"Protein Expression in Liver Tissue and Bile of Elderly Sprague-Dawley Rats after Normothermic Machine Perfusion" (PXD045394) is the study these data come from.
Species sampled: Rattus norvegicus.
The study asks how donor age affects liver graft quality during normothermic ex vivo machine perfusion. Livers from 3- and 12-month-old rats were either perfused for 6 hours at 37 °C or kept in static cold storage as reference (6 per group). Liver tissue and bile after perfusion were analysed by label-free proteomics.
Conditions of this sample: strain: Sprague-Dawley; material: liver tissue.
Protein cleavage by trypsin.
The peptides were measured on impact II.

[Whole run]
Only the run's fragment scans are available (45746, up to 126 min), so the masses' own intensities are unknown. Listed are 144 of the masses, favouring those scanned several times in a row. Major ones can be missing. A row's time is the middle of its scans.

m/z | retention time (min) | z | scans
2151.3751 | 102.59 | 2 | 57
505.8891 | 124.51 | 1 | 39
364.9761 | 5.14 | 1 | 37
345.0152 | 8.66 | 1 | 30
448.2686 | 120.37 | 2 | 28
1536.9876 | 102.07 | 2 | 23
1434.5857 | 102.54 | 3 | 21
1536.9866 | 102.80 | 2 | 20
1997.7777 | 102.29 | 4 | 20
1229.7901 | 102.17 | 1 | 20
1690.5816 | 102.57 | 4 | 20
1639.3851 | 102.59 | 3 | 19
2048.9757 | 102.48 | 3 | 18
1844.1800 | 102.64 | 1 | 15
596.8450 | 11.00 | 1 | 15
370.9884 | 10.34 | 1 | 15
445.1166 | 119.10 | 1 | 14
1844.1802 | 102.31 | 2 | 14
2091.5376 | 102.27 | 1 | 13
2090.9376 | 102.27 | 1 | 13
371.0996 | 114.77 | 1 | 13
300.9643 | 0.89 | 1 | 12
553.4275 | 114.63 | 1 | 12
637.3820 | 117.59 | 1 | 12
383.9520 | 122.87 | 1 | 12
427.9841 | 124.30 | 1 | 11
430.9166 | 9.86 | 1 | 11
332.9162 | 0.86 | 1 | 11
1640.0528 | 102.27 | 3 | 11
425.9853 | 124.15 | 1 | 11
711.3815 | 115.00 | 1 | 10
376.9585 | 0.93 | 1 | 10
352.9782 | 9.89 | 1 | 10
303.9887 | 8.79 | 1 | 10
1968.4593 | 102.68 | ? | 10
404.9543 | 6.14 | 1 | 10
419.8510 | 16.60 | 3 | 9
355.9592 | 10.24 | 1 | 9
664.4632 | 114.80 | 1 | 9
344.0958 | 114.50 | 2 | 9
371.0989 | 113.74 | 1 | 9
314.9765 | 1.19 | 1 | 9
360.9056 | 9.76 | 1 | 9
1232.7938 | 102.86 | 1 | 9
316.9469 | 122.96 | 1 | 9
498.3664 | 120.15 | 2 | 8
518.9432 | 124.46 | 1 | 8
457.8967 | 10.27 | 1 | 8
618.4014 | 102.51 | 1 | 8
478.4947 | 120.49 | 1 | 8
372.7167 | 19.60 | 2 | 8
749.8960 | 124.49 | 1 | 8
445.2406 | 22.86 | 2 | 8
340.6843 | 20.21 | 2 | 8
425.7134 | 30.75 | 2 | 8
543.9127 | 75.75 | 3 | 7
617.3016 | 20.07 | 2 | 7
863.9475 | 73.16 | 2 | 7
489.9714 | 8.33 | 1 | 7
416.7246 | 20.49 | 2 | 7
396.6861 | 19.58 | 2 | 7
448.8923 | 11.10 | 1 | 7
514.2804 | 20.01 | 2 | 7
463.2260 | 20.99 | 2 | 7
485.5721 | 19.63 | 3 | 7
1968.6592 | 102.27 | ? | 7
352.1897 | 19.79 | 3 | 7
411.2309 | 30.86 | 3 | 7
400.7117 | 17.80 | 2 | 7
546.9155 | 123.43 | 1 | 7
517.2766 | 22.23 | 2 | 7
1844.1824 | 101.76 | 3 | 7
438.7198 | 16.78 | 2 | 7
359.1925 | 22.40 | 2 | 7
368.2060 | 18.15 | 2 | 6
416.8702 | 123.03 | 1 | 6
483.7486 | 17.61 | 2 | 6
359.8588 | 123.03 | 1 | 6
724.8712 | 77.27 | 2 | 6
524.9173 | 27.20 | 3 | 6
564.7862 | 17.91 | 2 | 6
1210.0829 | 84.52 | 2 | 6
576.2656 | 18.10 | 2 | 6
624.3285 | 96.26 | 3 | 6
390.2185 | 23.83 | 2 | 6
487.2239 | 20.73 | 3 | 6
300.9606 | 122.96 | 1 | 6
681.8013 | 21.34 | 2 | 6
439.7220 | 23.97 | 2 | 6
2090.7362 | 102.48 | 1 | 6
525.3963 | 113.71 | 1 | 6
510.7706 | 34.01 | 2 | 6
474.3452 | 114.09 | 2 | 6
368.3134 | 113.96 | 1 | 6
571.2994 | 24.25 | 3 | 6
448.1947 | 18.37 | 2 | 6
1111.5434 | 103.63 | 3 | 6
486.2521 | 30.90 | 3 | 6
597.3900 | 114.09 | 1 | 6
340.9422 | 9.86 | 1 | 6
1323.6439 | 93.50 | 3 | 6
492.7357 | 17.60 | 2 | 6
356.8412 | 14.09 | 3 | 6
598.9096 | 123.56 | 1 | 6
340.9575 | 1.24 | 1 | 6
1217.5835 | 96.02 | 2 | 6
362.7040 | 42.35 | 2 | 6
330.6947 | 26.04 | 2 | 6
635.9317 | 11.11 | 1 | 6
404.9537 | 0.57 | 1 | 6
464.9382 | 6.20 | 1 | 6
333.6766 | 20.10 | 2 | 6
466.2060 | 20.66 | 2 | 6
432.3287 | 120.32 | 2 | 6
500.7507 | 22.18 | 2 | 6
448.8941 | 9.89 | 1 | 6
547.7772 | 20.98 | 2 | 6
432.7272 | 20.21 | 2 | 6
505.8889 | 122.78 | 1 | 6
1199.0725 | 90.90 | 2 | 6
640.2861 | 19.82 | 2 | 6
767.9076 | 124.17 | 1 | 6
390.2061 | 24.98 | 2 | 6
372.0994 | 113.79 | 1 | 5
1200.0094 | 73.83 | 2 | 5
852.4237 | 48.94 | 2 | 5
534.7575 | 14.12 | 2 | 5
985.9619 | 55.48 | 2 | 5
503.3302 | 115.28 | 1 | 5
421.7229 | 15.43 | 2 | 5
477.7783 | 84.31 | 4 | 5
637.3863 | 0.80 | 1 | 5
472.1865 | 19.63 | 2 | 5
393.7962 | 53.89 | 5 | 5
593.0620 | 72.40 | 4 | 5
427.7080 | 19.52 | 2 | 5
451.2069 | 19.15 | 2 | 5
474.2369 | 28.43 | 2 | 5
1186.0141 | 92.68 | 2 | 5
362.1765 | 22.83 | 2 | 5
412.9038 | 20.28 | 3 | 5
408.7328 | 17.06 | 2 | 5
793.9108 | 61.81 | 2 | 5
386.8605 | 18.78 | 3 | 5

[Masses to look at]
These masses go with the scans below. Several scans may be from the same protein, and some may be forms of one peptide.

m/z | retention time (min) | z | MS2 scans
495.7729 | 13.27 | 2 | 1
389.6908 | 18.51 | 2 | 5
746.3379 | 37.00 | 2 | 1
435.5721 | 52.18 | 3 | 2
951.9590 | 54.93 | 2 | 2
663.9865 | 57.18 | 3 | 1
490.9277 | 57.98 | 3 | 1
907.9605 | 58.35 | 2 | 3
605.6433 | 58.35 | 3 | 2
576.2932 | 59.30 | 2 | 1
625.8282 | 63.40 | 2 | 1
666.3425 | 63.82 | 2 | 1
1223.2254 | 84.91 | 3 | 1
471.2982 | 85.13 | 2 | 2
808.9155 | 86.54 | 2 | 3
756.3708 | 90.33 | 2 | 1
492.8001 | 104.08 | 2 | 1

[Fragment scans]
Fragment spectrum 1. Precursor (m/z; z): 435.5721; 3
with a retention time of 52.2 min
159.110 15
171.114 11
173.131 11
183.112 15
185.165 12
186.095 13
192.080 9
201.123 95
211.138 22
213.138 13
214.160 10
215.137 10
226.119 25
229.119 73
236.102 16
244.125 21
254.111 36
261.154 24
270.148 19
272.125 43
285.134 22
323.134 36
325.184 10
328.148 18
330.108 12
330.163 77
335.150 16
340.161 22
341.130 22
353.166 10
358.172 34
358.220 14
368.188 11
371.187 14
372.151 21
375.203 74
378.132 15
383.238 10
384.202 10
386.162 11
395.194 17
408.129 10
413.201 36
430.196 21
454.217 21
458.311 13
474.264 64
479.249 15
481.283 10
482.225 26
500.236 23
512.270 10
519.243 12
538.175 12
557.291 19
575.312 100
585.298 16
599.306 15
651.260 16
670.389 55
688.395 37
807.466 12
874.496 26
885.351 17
Peptide: DITTSVLTVNNK, probability 99%
Annotated peaks: 575.312 (y(5)+), 201.123 (a(2)+), 330.163 (b(3)+), 229.119 (b(2)+), 474.264 (y(4)+), 670.389 (y(6)-H2O+), 688.395 (y(6)+), 413.201 (b(4)-H2O+), 358.172 (y(3)-NH3+), 874.496 (y(8)+), 261.154 (y(2)+), 500.236 (b(5)-H2O+), 244.125 (y(2)-NH3+), 599.306 (b(6)-H2O+), 215.137 (int(IT))

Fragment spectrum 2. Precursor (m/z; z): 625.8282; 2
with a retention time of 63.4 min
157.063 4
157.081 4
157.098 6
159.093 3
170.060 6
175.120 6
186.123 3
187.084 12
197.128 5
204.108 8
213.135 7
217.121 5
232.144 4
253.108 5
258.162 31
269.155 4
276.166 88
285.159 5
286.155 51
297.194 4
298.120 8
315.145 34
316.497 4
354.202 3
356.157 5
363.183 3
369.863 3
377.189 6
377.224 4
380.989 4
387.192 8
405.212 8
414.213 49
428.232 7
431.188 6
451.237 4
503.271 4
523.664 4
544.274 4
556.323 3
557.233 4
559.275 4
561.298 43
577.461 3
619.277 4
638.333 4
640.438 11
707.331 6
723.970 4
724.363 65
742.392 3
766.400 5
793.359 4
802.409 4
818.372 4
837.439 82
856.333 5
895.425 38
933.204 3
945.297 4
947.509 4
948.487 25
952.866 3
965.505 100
Peptide: VWQLYIGDTR, probability 99%
Annotated peaks: 965.505 (y(8)+), 276.166 (y(2)+), 837.439 (y(7)+), 724.363 (y(6)+), 286.155 (b(2)+), 414.213 (b(3)+), 561.298 (y(5)+), 315.145 (int(WQ)), 258.162 (a(2)+), 948.487 (y(8)-NH3+), 405.212 (int(QLY)), 428.232 (int(WQL)), 431.188 (y(4)-NH3+), 707.331 (y(6)-NH3+), 175.120 (y(1)+), 544.274 (y(5)-NH3+), 159.093 (imm. W)

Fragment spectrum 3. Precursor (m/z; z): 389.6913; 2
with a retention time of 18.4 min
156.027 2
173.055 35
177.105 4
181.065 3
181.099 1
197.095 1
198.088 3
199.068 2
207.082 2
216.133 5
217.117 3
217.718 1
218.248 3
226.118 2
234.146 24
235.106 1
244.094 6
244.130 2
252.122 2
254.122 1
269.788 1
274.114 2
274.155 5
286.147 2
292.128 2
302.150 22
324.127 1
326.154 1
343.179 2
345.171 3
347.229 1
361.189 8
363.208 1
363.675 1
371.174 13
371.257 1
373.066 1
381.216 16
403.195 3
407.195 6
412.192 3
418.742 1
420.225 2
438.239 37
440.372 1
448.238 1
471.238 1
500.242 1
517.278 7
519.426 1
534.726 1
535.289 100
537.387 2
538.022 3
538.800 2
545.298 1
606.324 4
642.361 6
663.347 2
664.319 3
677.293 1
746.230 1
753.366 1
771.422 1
Peptide: DGAPGFSK, probability 90%
Annotated peaks: 535.289 (y(5)+), 438.239 (y(4)+), 173.055 (b(2)+), 234.146 (y(2)+), 302.150 (int(PGF)), 381.216 (y(3)+), 517.278 (y(5)-H2O+), 244.094 (b(3)+), 216.133 (y(2)-H2O+), 606.324 (y(6)+), 217.117 (y(2)-NH3+), 292.128 (int(GFS)), 226.118 (int(GAP)), 420.225 (y(4)-H2O+), 663.347 (y(7)+), 363.208 (y(3)-H2O+)

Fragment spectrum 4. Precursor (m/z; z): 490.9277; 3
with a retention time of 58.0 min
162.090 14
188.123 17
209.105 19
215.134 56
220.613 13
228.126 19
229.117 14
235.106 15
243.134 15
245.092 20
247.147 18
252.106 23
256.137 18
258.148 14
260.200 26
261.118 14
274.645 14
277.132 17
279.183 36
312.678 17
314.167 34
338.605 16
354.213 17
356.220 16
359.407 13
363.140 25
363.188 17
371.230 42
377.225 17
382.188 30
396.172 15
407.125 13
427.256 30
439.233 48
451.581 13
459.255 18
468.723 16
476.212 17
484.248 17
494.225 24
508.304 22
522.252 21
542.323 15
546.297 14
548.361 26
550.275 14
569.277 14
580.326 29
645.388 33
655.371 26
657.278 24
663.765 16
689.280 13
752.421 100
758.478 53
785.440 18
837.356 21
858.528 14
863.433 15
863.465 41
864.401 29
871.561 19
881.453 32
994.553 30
Peptide: YAEILEPFHPVR, probability 99%
Annotated peaks: 752.421 (y(6)+), 863.465 (y(7)-H2O+), 881.453 (y(7)+), 994.553 (y(8)+), 655.371 (y(5)+), 508.304 (y(4)+), 354.213 (y(3)-NH3+), 235.106 (b(2)+)

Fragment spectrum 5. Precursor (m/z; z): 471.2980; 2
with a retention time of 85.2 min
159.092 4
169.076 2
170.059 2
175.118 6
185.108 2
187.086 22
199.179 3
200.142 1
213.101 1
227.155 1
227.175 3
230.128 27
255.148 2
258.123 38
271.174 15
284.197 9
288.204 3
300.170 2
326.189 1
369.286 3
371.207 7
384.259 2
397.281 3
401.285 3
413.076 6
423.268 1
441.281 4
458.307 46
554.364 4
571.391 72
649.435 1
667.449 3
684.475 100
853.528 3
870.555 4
Peptide: AWLLGLLR, probability 99%
Annotated peaks: 684.475 (y(6)+), 571.391 (y(5)+), 458.307 (y(4)+), 258.123 (b(2)+), 230.128 (a(2)+), 271.174 (y(2)-NH3+), 284.197 (int(LLG)), 371.207 (b(3)+), 175.118 (y(1)+), 554.364 (y(5)-NH3+), 441.281 (y(4)-NH3+), 870.555 (y(7)+), 159.092 (imm. W), 667.449 (y(6)-NH3+), 401.285 (y(3)+), 288.204 (y(2)+), 397.281 (int(LLGL)), 199.179 (int(LL-CO)), 853.528 (y(7)-NH3+), 227.175 (int(LL)), 300.170 (int(WL)), 384.259 (y(3)-NH3+)

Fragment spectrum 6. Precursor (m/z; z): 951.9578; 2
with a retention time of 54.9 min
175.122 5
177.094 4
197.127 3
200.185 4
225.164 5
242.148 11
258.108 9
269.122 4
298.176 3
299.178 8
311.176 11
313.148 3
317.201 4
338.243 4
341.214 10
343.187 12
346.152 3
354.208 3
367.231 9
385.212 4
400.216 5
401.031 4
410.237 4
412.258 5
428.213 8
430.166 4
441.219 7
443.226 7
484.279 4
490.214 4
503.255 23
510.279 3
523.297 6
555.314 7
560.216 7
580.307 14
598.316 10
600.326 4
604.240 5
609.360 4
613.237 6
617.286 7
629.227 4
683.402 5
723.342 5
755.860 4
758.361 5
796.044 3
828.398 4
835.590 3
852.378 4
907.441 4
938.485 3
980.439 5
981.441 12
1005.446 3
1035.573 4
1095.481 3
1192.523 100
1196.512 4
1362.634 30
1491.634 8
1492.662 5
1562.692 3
Peptide: LGVAAEGIPDQYADGEAAR, probability 99%
Annotated peaks: 1192.523 (y(11)+), 1362.634 (y(13)+), 503.255 (y(5)+), 580.307 (b(7)-H2O+), 242.148 (int(VAA)), 341.214 (b(4)+), 598.316 (b(7)+), 258.108 (int(AEG)), 523.297 (b(6)-H2O+), 412.258 (b(5)+), 980.439 (y(9)+), 175.122 (y(1)+), 852.378 (y(8)+), 1095.481 (y(10)+), 1562.692 (y(15)+)

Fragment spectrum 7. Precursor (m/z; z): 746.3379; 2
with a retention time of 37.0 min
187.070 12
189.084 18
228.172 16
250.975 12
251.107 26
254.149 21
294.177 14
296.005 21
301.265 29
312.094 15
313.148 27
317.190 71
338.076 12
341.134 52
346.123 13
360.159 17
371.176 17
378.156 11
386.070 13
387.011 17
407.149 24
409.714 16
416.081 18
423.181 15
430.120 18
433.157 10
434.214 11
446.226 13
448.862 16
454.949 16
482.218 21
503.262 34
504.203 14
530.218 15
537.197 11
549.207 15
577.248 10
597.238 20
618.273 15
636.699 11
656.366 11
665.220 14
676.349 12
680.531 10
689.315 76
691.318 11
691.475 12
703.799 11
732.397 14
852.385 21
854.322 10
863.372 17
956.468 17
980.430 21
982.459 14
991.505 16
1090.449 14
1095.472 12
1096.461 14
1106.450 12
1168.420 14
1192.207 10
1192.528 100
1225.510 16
Relative to scan 6, this peptide measures about 411.24 Da lighter. Shared peaks include that scan's y(5)+, y(8)+, y(9)+, y(10)+ and y(11)+. Shifted by that mass: that scan's b(7)+ to 187.070 (b(2)+ here).
Peptide: EGIPDQYADGEAAR, probability 99%
Annotated peaks: 1192.528 (y(11)+), 689.315 (y(7)+), 317.190 (y(3)+), 503.262 (y(5)+), 852.385 (y(8)+), 980.430 (y(9)+), 482.218 (y(9)-NH3++), 618.273 (y(6)+), 504.203 (int(PDQY)), 187.070 (b(2)+), 1095.472 (y(10)+)

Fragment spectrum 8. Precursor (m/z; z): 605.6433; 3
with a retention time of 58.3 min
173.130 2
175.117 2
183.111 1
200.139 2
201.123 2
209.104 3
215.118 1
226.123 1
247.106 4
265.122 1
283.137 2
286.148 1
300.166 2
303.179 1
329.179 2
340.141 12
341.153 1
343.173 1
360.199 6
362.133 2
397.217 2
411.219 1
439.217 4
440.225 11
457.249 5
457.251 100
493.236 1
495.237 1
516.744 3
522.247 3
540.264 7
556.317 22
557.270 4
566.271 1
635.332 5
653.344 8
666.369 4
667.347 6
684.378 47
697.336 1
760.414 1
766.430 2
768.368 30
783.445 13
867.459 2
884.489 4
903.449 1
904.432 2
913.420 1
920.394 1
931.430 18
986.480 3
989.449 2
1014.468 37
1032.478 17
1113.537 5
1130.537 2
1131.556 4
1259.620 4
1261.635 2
Peptide: AHMVTLDYTVQVPGAGR, probability 99%
Annotated peaks: 457.251 (y(5)+), 684.378 (y(7)+), 1014.468 (b(9)-H2O+), 768.368 (b(7)+), 556.317 (y(6)+), 931.430 (b(8)+), 1032.478 (b(9)+), 783.445 (y(8)+), 340.141 (b(3)+), 440.225 (y(5)-NH3+), 653.344 (b(6)+), 540.264 (b(5)+), 360.199 (y(4)+), 667.347 (y(7)-NH3+), 635.332 (b(6)-H2O+), 1113.537 (b(10)-H2O+), 884.489 (y(9)+), 557.270 (b(10)-H2O++), 1259.620 (b(11)+), 439.217 (b(4)+), 1131.556 (b(10)+), 522.247 (b(5)-H2O+), 516.744 (b(9)++), 209.104 (b(2)+), 766.430 (y(8)-NH3+), 329.179 (int(TVQ)), 867.459 (y(9)-NH3+), 175.117 (y(1)+), 283.137 (int(PGAG)), 201.123 (int(VT)), 566.271 (b(10)++), 411.219 (a(4)+), 343.173 (y(4)-NH3+), 913.420 (b(8)-H2O+), 215.118 (y(2)-NH3+), 286.148 (y(3)-NH3+), 303.179 (y(3)+), 183.111 (int(VT-H2O))

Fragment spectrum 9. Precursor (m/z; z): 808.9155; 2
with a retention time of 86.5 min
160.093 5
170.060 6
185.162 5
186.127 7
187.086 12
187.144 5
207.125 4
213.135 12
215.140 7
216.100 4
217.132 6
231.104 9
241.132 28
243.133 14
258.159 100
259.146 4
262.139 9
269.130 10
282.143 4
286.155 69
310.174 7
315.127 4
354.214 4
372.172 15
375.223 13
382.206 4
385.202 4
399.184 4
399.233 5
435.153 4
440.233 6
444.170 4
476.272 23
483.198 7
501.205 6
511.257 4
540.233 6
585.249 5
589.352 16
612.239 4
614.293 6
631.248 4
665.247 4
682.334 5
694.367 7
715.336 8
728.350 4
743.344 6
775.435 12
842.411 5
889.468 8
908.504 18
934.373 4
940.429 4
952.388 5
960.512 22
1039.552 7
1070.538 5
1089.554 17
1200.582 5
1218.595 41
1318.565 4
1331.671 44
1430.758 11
Peptide: WVIEEANWLTLDK, probability 99%
Annotated peaks: 258.159 (a(2)+), 286.155 (b(2)+), 1331.671 (y(11)+), 1218.595 (y(10)+), 476.272 (y(4)+), 960.512 (y(8)+), 1089.554 (y(9)+), 589.352 (y(5)+), 243.133 (int(IE)), 375.223 (y(3)+), 775.435 (y(6)+), 1430.758 (y(12)+), 262.139 (y(2)+), 889.468 (y(7)+), 215.140 (int(LT)), 501.205 (int(EANW)), 399.233 (b(3)+), 187.144 (int(LT-CO)), 1200.582 (y(10)-H2O+), 842.411 (b(7)+), 315.127 (int(EAN)), 444.170 (int(EEAN)), 728.350 (b(6)+)

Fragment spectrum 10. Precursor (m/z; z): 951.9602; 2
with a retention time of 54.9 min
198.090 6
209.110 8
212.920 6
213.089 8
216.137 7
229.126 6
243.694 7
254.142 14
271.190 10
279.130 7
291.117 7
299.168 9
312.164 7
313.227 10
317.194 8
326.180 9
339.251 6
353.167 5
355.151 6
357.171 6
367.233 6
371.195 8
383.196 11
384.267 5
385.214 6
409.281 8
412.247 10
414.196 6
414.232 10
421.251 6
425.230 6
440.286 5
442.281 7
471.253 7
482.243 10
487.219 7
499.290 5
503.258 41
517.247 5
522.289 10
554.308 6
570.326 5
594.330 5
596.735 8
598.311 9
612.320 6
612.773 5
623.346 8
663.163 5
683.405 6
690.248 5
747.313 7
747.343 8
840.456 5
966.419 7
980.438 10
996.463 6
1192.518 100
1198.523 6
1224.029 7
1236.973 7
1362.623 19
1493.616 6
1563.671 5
The same precursor as scan 6 and at about the same time. Shared peaks include that scan's b(7)+, y(5)+, y(9)+, y(11)+ and y(13)+.
Peptide: LGVAAEGIPDQYADGEAAR, probability 90%
Annotated peaks: 1192.518 (y(11)+), 503.258 (y(5)+), 1362.623 (y(13)+), 980.438 (y(9)+), 598.311 (b(7)+), 299.168 (int(GVAA)), 317.194 (y(3)+), 229.126 (y(2)-NH3+), 570.326 (a(7)+)

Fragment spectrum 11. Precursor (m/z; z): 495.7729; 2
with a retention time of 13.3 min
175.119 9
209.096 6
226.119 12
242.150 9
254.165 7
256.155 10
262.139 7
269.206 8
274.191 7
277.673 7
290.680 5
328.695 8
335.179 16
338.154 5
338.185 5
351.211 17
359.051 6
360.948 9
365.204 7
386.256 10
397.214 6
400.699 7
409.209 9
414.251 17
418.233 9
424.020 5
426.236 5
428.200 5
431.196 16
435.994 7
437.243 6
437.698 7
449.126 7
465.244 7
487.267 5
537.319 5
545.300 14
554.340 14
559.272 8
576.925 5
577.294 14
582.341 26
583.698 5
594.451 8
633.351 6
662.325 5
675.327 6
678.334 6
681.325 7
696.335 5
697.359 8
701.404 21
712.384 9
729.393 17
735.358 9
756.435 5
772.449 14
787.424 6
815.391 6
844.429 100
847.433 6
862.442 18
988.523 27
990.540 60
Peptide: RKEPAFDK, probability 85%
Annotated peaks: 844.429 (b(7)+), 990.540 (prec+), 582.341 (b(5)+), 701.404 (a(6)+), 729.393 (b(6)+), 414.251 (b(3)+), 554.340 (a(5)+), 577.294 (y(5)+), 386.256 (a(3)+), 256.155 (b(4)++), 409.209 (y(3)+), 712.384 (b(6)-NH3+), 365.204 (b(6)++), 262.139 (y(2)+), 397.214 (b(3)-NH3+), 487.267 (prec-NH3++), 426.236 (int(KEPA))

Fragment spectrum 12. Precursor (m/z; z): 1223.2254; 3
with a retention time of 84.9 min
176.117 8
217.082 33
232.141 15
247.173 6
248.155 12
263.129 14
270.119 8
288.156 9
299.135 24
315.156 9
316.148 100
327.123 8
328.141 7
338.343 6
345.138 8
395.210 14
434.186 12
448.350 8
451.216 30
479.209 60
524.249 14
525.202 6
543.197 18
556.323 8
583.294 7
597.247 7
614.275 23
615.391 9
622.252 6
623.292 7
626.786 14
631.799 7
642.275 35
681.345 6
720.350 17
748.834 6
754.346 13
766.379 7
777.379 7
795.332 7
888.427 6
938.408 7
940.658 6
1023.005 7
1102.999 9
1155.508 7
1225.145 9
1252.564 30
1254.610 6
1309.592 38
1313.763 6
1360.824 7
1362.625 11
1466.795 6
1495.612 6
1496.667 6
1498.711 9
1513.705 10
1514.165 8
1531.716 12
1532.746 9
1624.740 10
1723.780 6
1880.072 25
Peptide: SEVYYPGETVVHGPGEATAVEWGPNTWMVEYGR, probability 90%
Annotated peaks: 316.148 (b(3)+), 479.209 (b(4)+), 1309.592 (y(11)+), 642.275 (b(5)+), 217.082 (b(2)+), 1252.564 (y(10)+), 451.216 (a(4)+), 614.275 (a(5)+), 232.141 (y(2)+), 524.249 (y(4)+), 395.210 (y(3)+), 626.786 (y(10)++), 754.346 (y(6)+), 1513.705 (y(28)++), 1624.740 (y(13)+), 288.156 (a(3)+), 1514.165 (b(28)-H2O++), 1155.508 (y(9)+), 1723.780 (y(14)+)

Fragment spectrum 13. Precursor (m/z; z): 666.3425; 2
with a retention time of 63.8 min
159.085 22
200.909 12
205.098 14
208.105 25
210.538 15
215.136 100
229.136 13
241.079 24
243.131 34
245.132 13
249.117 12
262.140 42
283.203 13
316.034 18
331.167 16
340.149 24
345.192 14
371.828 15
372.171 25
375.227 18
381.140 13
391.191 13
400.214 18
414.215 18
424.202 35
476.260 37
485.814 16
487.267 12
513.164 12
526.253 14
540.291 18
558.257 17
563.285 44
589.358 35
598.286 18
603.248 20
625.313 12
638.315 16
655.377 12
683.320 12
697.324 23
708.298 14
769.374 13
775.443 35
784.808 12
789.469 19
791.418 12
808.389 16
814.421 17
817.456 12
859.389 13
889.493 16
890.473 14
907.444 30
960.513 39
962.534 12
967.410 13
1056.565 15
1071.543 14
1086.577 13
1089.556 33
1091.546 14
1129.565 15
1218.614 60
Against scan 9, this peptide measures about 285.15 Da lighter. The peaks in common include scan 9's y(2)+, y(3)+, y(5)+, y(6)+, y(8)+, y(9)+ and y(10)+.
Peptide: IEEANWLTLDK, probability 99%
Annotated peaks: 215.136 (a(2)+), 1218.614 (y(10)+), 262.140 (y(2)+), 960.513 (y(8)+), 775.443 (y(6)+), 589.358 (y(5)+), 243.131 (b(2)+), 1089.556 (y(9)+), 372.171 (b(3)+), 414.215 (int(NWL)), 375.227 (y(3)+), 889.493 (y(7)+), 1071.543 (y(9)-H2O+)

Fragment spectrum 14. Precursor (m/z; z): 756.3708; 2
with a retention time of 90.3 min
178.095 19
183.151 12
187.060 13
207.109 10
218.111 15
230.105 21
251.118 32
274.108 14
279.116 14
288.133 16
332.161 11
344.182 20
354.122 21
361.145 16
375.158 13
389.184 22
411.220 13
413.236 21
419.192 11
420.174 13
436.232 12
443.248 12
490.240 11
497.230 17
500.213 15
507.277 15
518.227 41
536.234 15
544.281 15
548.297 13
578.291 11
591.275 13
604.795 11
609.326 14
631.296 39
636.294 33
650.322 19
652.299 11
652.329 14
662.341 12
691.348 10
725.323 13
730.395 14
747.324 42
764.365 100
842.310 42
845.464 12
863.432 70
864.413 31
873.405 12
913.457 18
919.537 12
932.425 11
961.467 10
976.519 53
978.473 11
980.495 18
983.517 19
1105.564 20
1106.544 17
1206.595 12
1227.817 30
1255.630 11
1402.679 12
Peptide: ASFTELVQEAFGGR, probability 99%
Annotated peaks: 764.365 (y(7)+), 863.432 (y(8)+), 976.519 (y(9)+), 518.227 (b(5)-H2O+), 389.184 (b(4)-H2O+), 344.182 (int(TEL)), 1105.564 (y(10)+), 288.133 (b(3)-H2O+), 507.277 (y(5)+), 536.234 (b(5)+), 544.281 (y(10)-H2O++), 443.248 (int(TELV)), 436.232 (y(4)+), 1206.595 (y(11)+), 490.240 (y(5)-NH3+)

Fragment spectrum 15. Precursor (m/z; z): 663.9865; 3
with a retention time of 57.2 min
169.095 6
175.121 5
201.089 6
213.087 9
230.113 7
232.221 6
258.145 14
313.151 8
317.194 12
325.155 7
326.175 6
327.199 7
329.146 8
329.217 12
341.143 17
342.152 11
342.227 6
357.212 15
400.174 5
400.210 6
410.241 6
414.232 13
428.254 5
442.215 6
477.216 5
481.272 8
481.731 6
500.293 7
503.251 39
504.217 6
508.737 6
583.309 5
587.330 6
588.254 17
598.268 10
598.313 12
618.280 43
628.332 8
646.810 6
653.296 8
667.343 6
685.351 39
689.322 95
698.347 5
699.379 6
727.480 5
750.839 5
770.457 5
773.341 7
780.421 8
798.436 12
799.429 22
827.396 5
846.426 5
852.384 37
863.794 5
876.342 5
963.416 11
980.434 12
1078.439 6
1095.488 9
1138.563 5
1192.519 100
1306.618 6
Compared with scan 10, this peptide measures about 87.03 Da heavier. The peaks in common include that scan's y(3)+, y(5)+, y(9)+ and y(11)+. Moved by the same mass: that scan's b(7)+ to 685.351 (b(8)+ here).
Peptide: SLGVAAEGIPDQYADGEAAR, probability 99%
Annotated peaks: 1192.519 (y(11)+), 689.322 (y(7)+), 618.280 (y(6)+), 685.351 (b(8)+), 503.251 (y(5)+), 852.384 (y(8)+), 341.143 (int(PDQ)), 588.254 (y(11)-NH3++), 357.212 (b(4)+), 258.145 (b(3)+), 980.434 (y(9)+), 317.194 (y(3)+), 798.436 (b(9)+), 329.217 (a(4)+), 963.416 (y(9)-NH3+), 213.087 (int(PD)), 1095.488 (y(10)+), 628.332 (b(7)+), 780.421 (b(9)-H2O+), 329.146 (int(AAEG)), 481.272 (b(6)-H2O+), 653.296 (y(12)++), 773.341 (y(15)-NH3++), 1078.439 (y(10)-NH3+), 410.241 (b(5)-H2O+), 667.343 (b(8)-H2O+), 175.121 (y(1)+), 1138.563 (b(12)+), 428.254 (b(5)+)

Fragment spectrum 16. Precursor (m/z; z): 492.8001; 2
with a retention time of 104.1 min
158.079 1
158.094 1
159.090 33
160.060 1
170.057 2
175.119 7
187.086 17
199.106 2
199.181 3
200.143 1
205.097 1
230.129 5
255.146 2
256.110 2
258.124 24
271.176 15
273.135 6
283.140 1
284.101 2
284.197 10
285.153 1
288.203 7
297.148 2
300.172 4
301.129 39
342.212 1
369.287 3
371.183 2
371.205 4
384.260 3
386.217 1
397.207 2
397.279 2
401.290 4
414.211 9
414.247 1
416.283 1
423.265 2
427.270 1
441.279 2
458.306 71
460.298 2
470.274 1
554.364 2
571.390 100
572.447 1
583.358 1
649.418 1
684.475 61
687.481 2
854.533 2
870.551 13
Relative to scan 5, this peptide measures about 43.00 Da heavier. Recurring here: scan 5's y(1)+, y(2)+, y(3)+, y(4)+, y(5)+, y(6)+ and y(7)+. Shifted by that mass: that scan's b(2)+ to 301.129, b(3)+ to 414.211.
Peptide: [Carbamyl]-AWLLGLLR, probability 85%
Annotated peaks: 571.390 (y(5)+), 458.306 (y(4)+), 684.475 (y(6)+), 301.129 (b(2)+), 159.090 (imm. W), 271.176 (y(2)-NH3+), 870.551 (y(7)+), 284.197 (int(LLG)), 414.211 (b(3)+), 175.119 (y(1)+), 288.203 (y(2)+), 273.135 (a(2)+), 401.290 (y(3)+), 300.172 (int(WL)), 384.260 (y(3)-NH3+), 397.279 (int(LLGL)), 441.279 (y(4)-NH3+), 554.364 (y(5)-NH3+), 386.217 (a(3)+), 158.094 (y(1)-NH3+), 470.274 (int(WLLG)), 427.270 (y(7)-NH3++)

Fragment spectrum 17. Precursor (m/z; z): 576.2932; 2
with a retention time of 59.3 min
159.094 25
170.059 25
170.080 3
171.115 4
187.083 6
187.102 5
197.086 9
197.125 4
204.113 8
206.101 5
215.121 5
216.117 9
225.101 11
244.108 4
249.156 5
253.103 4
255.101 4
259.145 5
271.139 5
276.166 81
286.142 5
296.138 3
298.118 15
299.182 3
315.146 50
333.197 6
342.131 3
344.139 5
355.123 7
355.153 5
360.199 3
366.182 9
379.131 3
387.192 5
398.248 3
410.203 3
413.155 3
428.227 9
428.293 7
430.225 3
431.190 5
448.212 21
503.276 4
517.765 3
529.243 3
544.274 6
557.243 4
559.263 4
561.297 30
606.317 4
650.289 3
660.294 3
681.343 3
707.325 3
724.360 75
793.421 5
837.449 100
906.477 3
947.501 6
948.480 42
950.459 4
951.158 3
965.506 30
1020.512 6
Compared with scan 2, this peptide measures about 99.07 Da lighter. The peaks in common include that scan's y(2)+, y(5)+, y(6)+, y(7)+ and y(8)+. Moved by the same mass: that scan's b(3)+ to 315.146 (b(2)+ here).
Peptide: WQLYIGDTR, probability 99%
Annotated peaks: 837.449 (y(7)+), 276.166 (y(2)+), 724.360 (y(6)+), 315.146 (b(2)+), 948.480 (y(8)-NH3+), 965.506 (y(8)+), 561.297 (y(5)+), 159.094 (imm. W), 448.212 (y(4)+), 298.118 (b(2)-NH3+), 428.227 (b(3)+), 947.501 (y(8)-H2O+), 544.274 (y(5)-NH3+), 259.145 (y(2)-NH3+), 431.190 (y(4)-NH3+), 707.325 (y(6)-NH3+)

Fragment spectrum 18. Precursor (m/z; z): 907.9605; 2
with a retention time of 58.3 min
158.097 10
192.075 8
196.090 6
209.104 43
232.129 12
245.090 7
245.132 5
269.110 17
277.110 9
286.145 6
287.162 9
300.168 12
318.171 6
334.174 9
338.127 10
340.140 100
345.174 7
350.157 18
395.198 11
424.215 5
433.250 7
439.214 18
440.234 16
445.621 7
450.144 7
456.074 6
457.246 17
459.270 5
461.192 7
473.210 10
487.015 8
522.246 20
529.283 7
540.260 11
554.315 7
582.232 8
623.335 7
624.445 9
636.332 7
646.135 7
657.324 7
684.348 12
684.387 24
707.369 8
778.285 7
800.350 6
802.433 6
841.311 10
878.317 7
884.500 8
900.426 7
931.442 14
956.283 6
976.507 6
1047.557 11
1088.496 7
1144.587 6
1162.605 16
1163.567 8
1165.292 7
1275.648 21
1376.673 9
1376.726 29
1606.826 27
Same neutral mass as scan 8, at another charge and at about the same time. The peaks in common include scan 8's b(2)+, b(3)+, b(4)+, b(5)+, b(8)+, y(5)+, y(7)+ and y(9)+.
Peptide: AHMVTLDYTVQVPGAGR, probability 99%
Annotated peaks: 340.140 (b(3)+), 209.104 (b(2)+), 1376.726 (y(13)+), 1606.826 (y(15)+), 684.387 (y(7)+), 1275.648 (y(12)+), 522.246 (b(5)-H2O+), 439.214 (b(4)+), 457.246 (y(5)+), 269.110 (int(HM)), 1162.605 (y(11)+), 931.442 (b(8)+), 1047.557 (y(10)+), 540.260 (b(5)+), 884.500 (y(9)+), 1144.587 (y(11)-H2O+)

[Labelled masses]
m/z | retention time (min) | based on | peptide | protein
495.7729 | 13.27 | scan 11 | RKEPAFDK | Gnmt
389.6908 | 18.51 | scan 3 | DGAPGFSK | Gnmt
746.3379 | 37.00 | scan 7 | EGIPDQYADGEAAR | Gnmt
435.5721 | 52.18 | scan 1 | DITTSVLTVNNK | Gnmt
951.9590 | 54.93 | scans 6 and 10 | LGVAAEGIPDQYADGEAAR | Gnmt
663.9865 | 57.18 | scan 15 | SLGVAAEGIPDQYADGEAAR | Gnmt
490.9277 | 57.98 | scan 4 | YAEILEPFHPVR | Ndufc2
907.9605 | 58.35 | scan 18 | AHMVTLDYTVQVPGAGR | Gnmt
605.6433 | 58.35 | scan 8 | AHMVTLDYTVQVPGAGR | Gnmt
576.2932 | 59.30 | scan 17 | WQLYIGDTR | Gnmt
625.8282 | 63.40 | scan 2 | VWQLYIGDTR | Gnmt
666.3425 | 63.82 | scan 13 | IEEANWLTLDK | Gnmt
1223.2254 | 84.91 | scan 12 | SEVYYPGETVVHGPGEATAVEWGPNTWMVEYGR | Sigmar1
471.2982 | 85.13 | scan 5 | AWLLGLLR | Gnmt
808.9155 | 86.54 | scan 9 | WVIEEANWLTLDK | Gnmt
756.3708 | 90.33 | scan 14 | ASFTELVQEAFGGR | Gnmt
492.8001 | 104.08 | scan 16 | [Carbamyl]-AWLLGLLR | Gnmt

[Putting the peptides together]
- Scans 1, 2, 3, 5, 6, 7, 8, 9, 10, 11, 13, 14, 15, 16, 17 and 18: 13 peptides of Glycine N-methyltransferase (Gnmt, P13255). These scans cover residues 10-39, 47-54, 103-123, 202-238 and 249-262 of its 293 residues.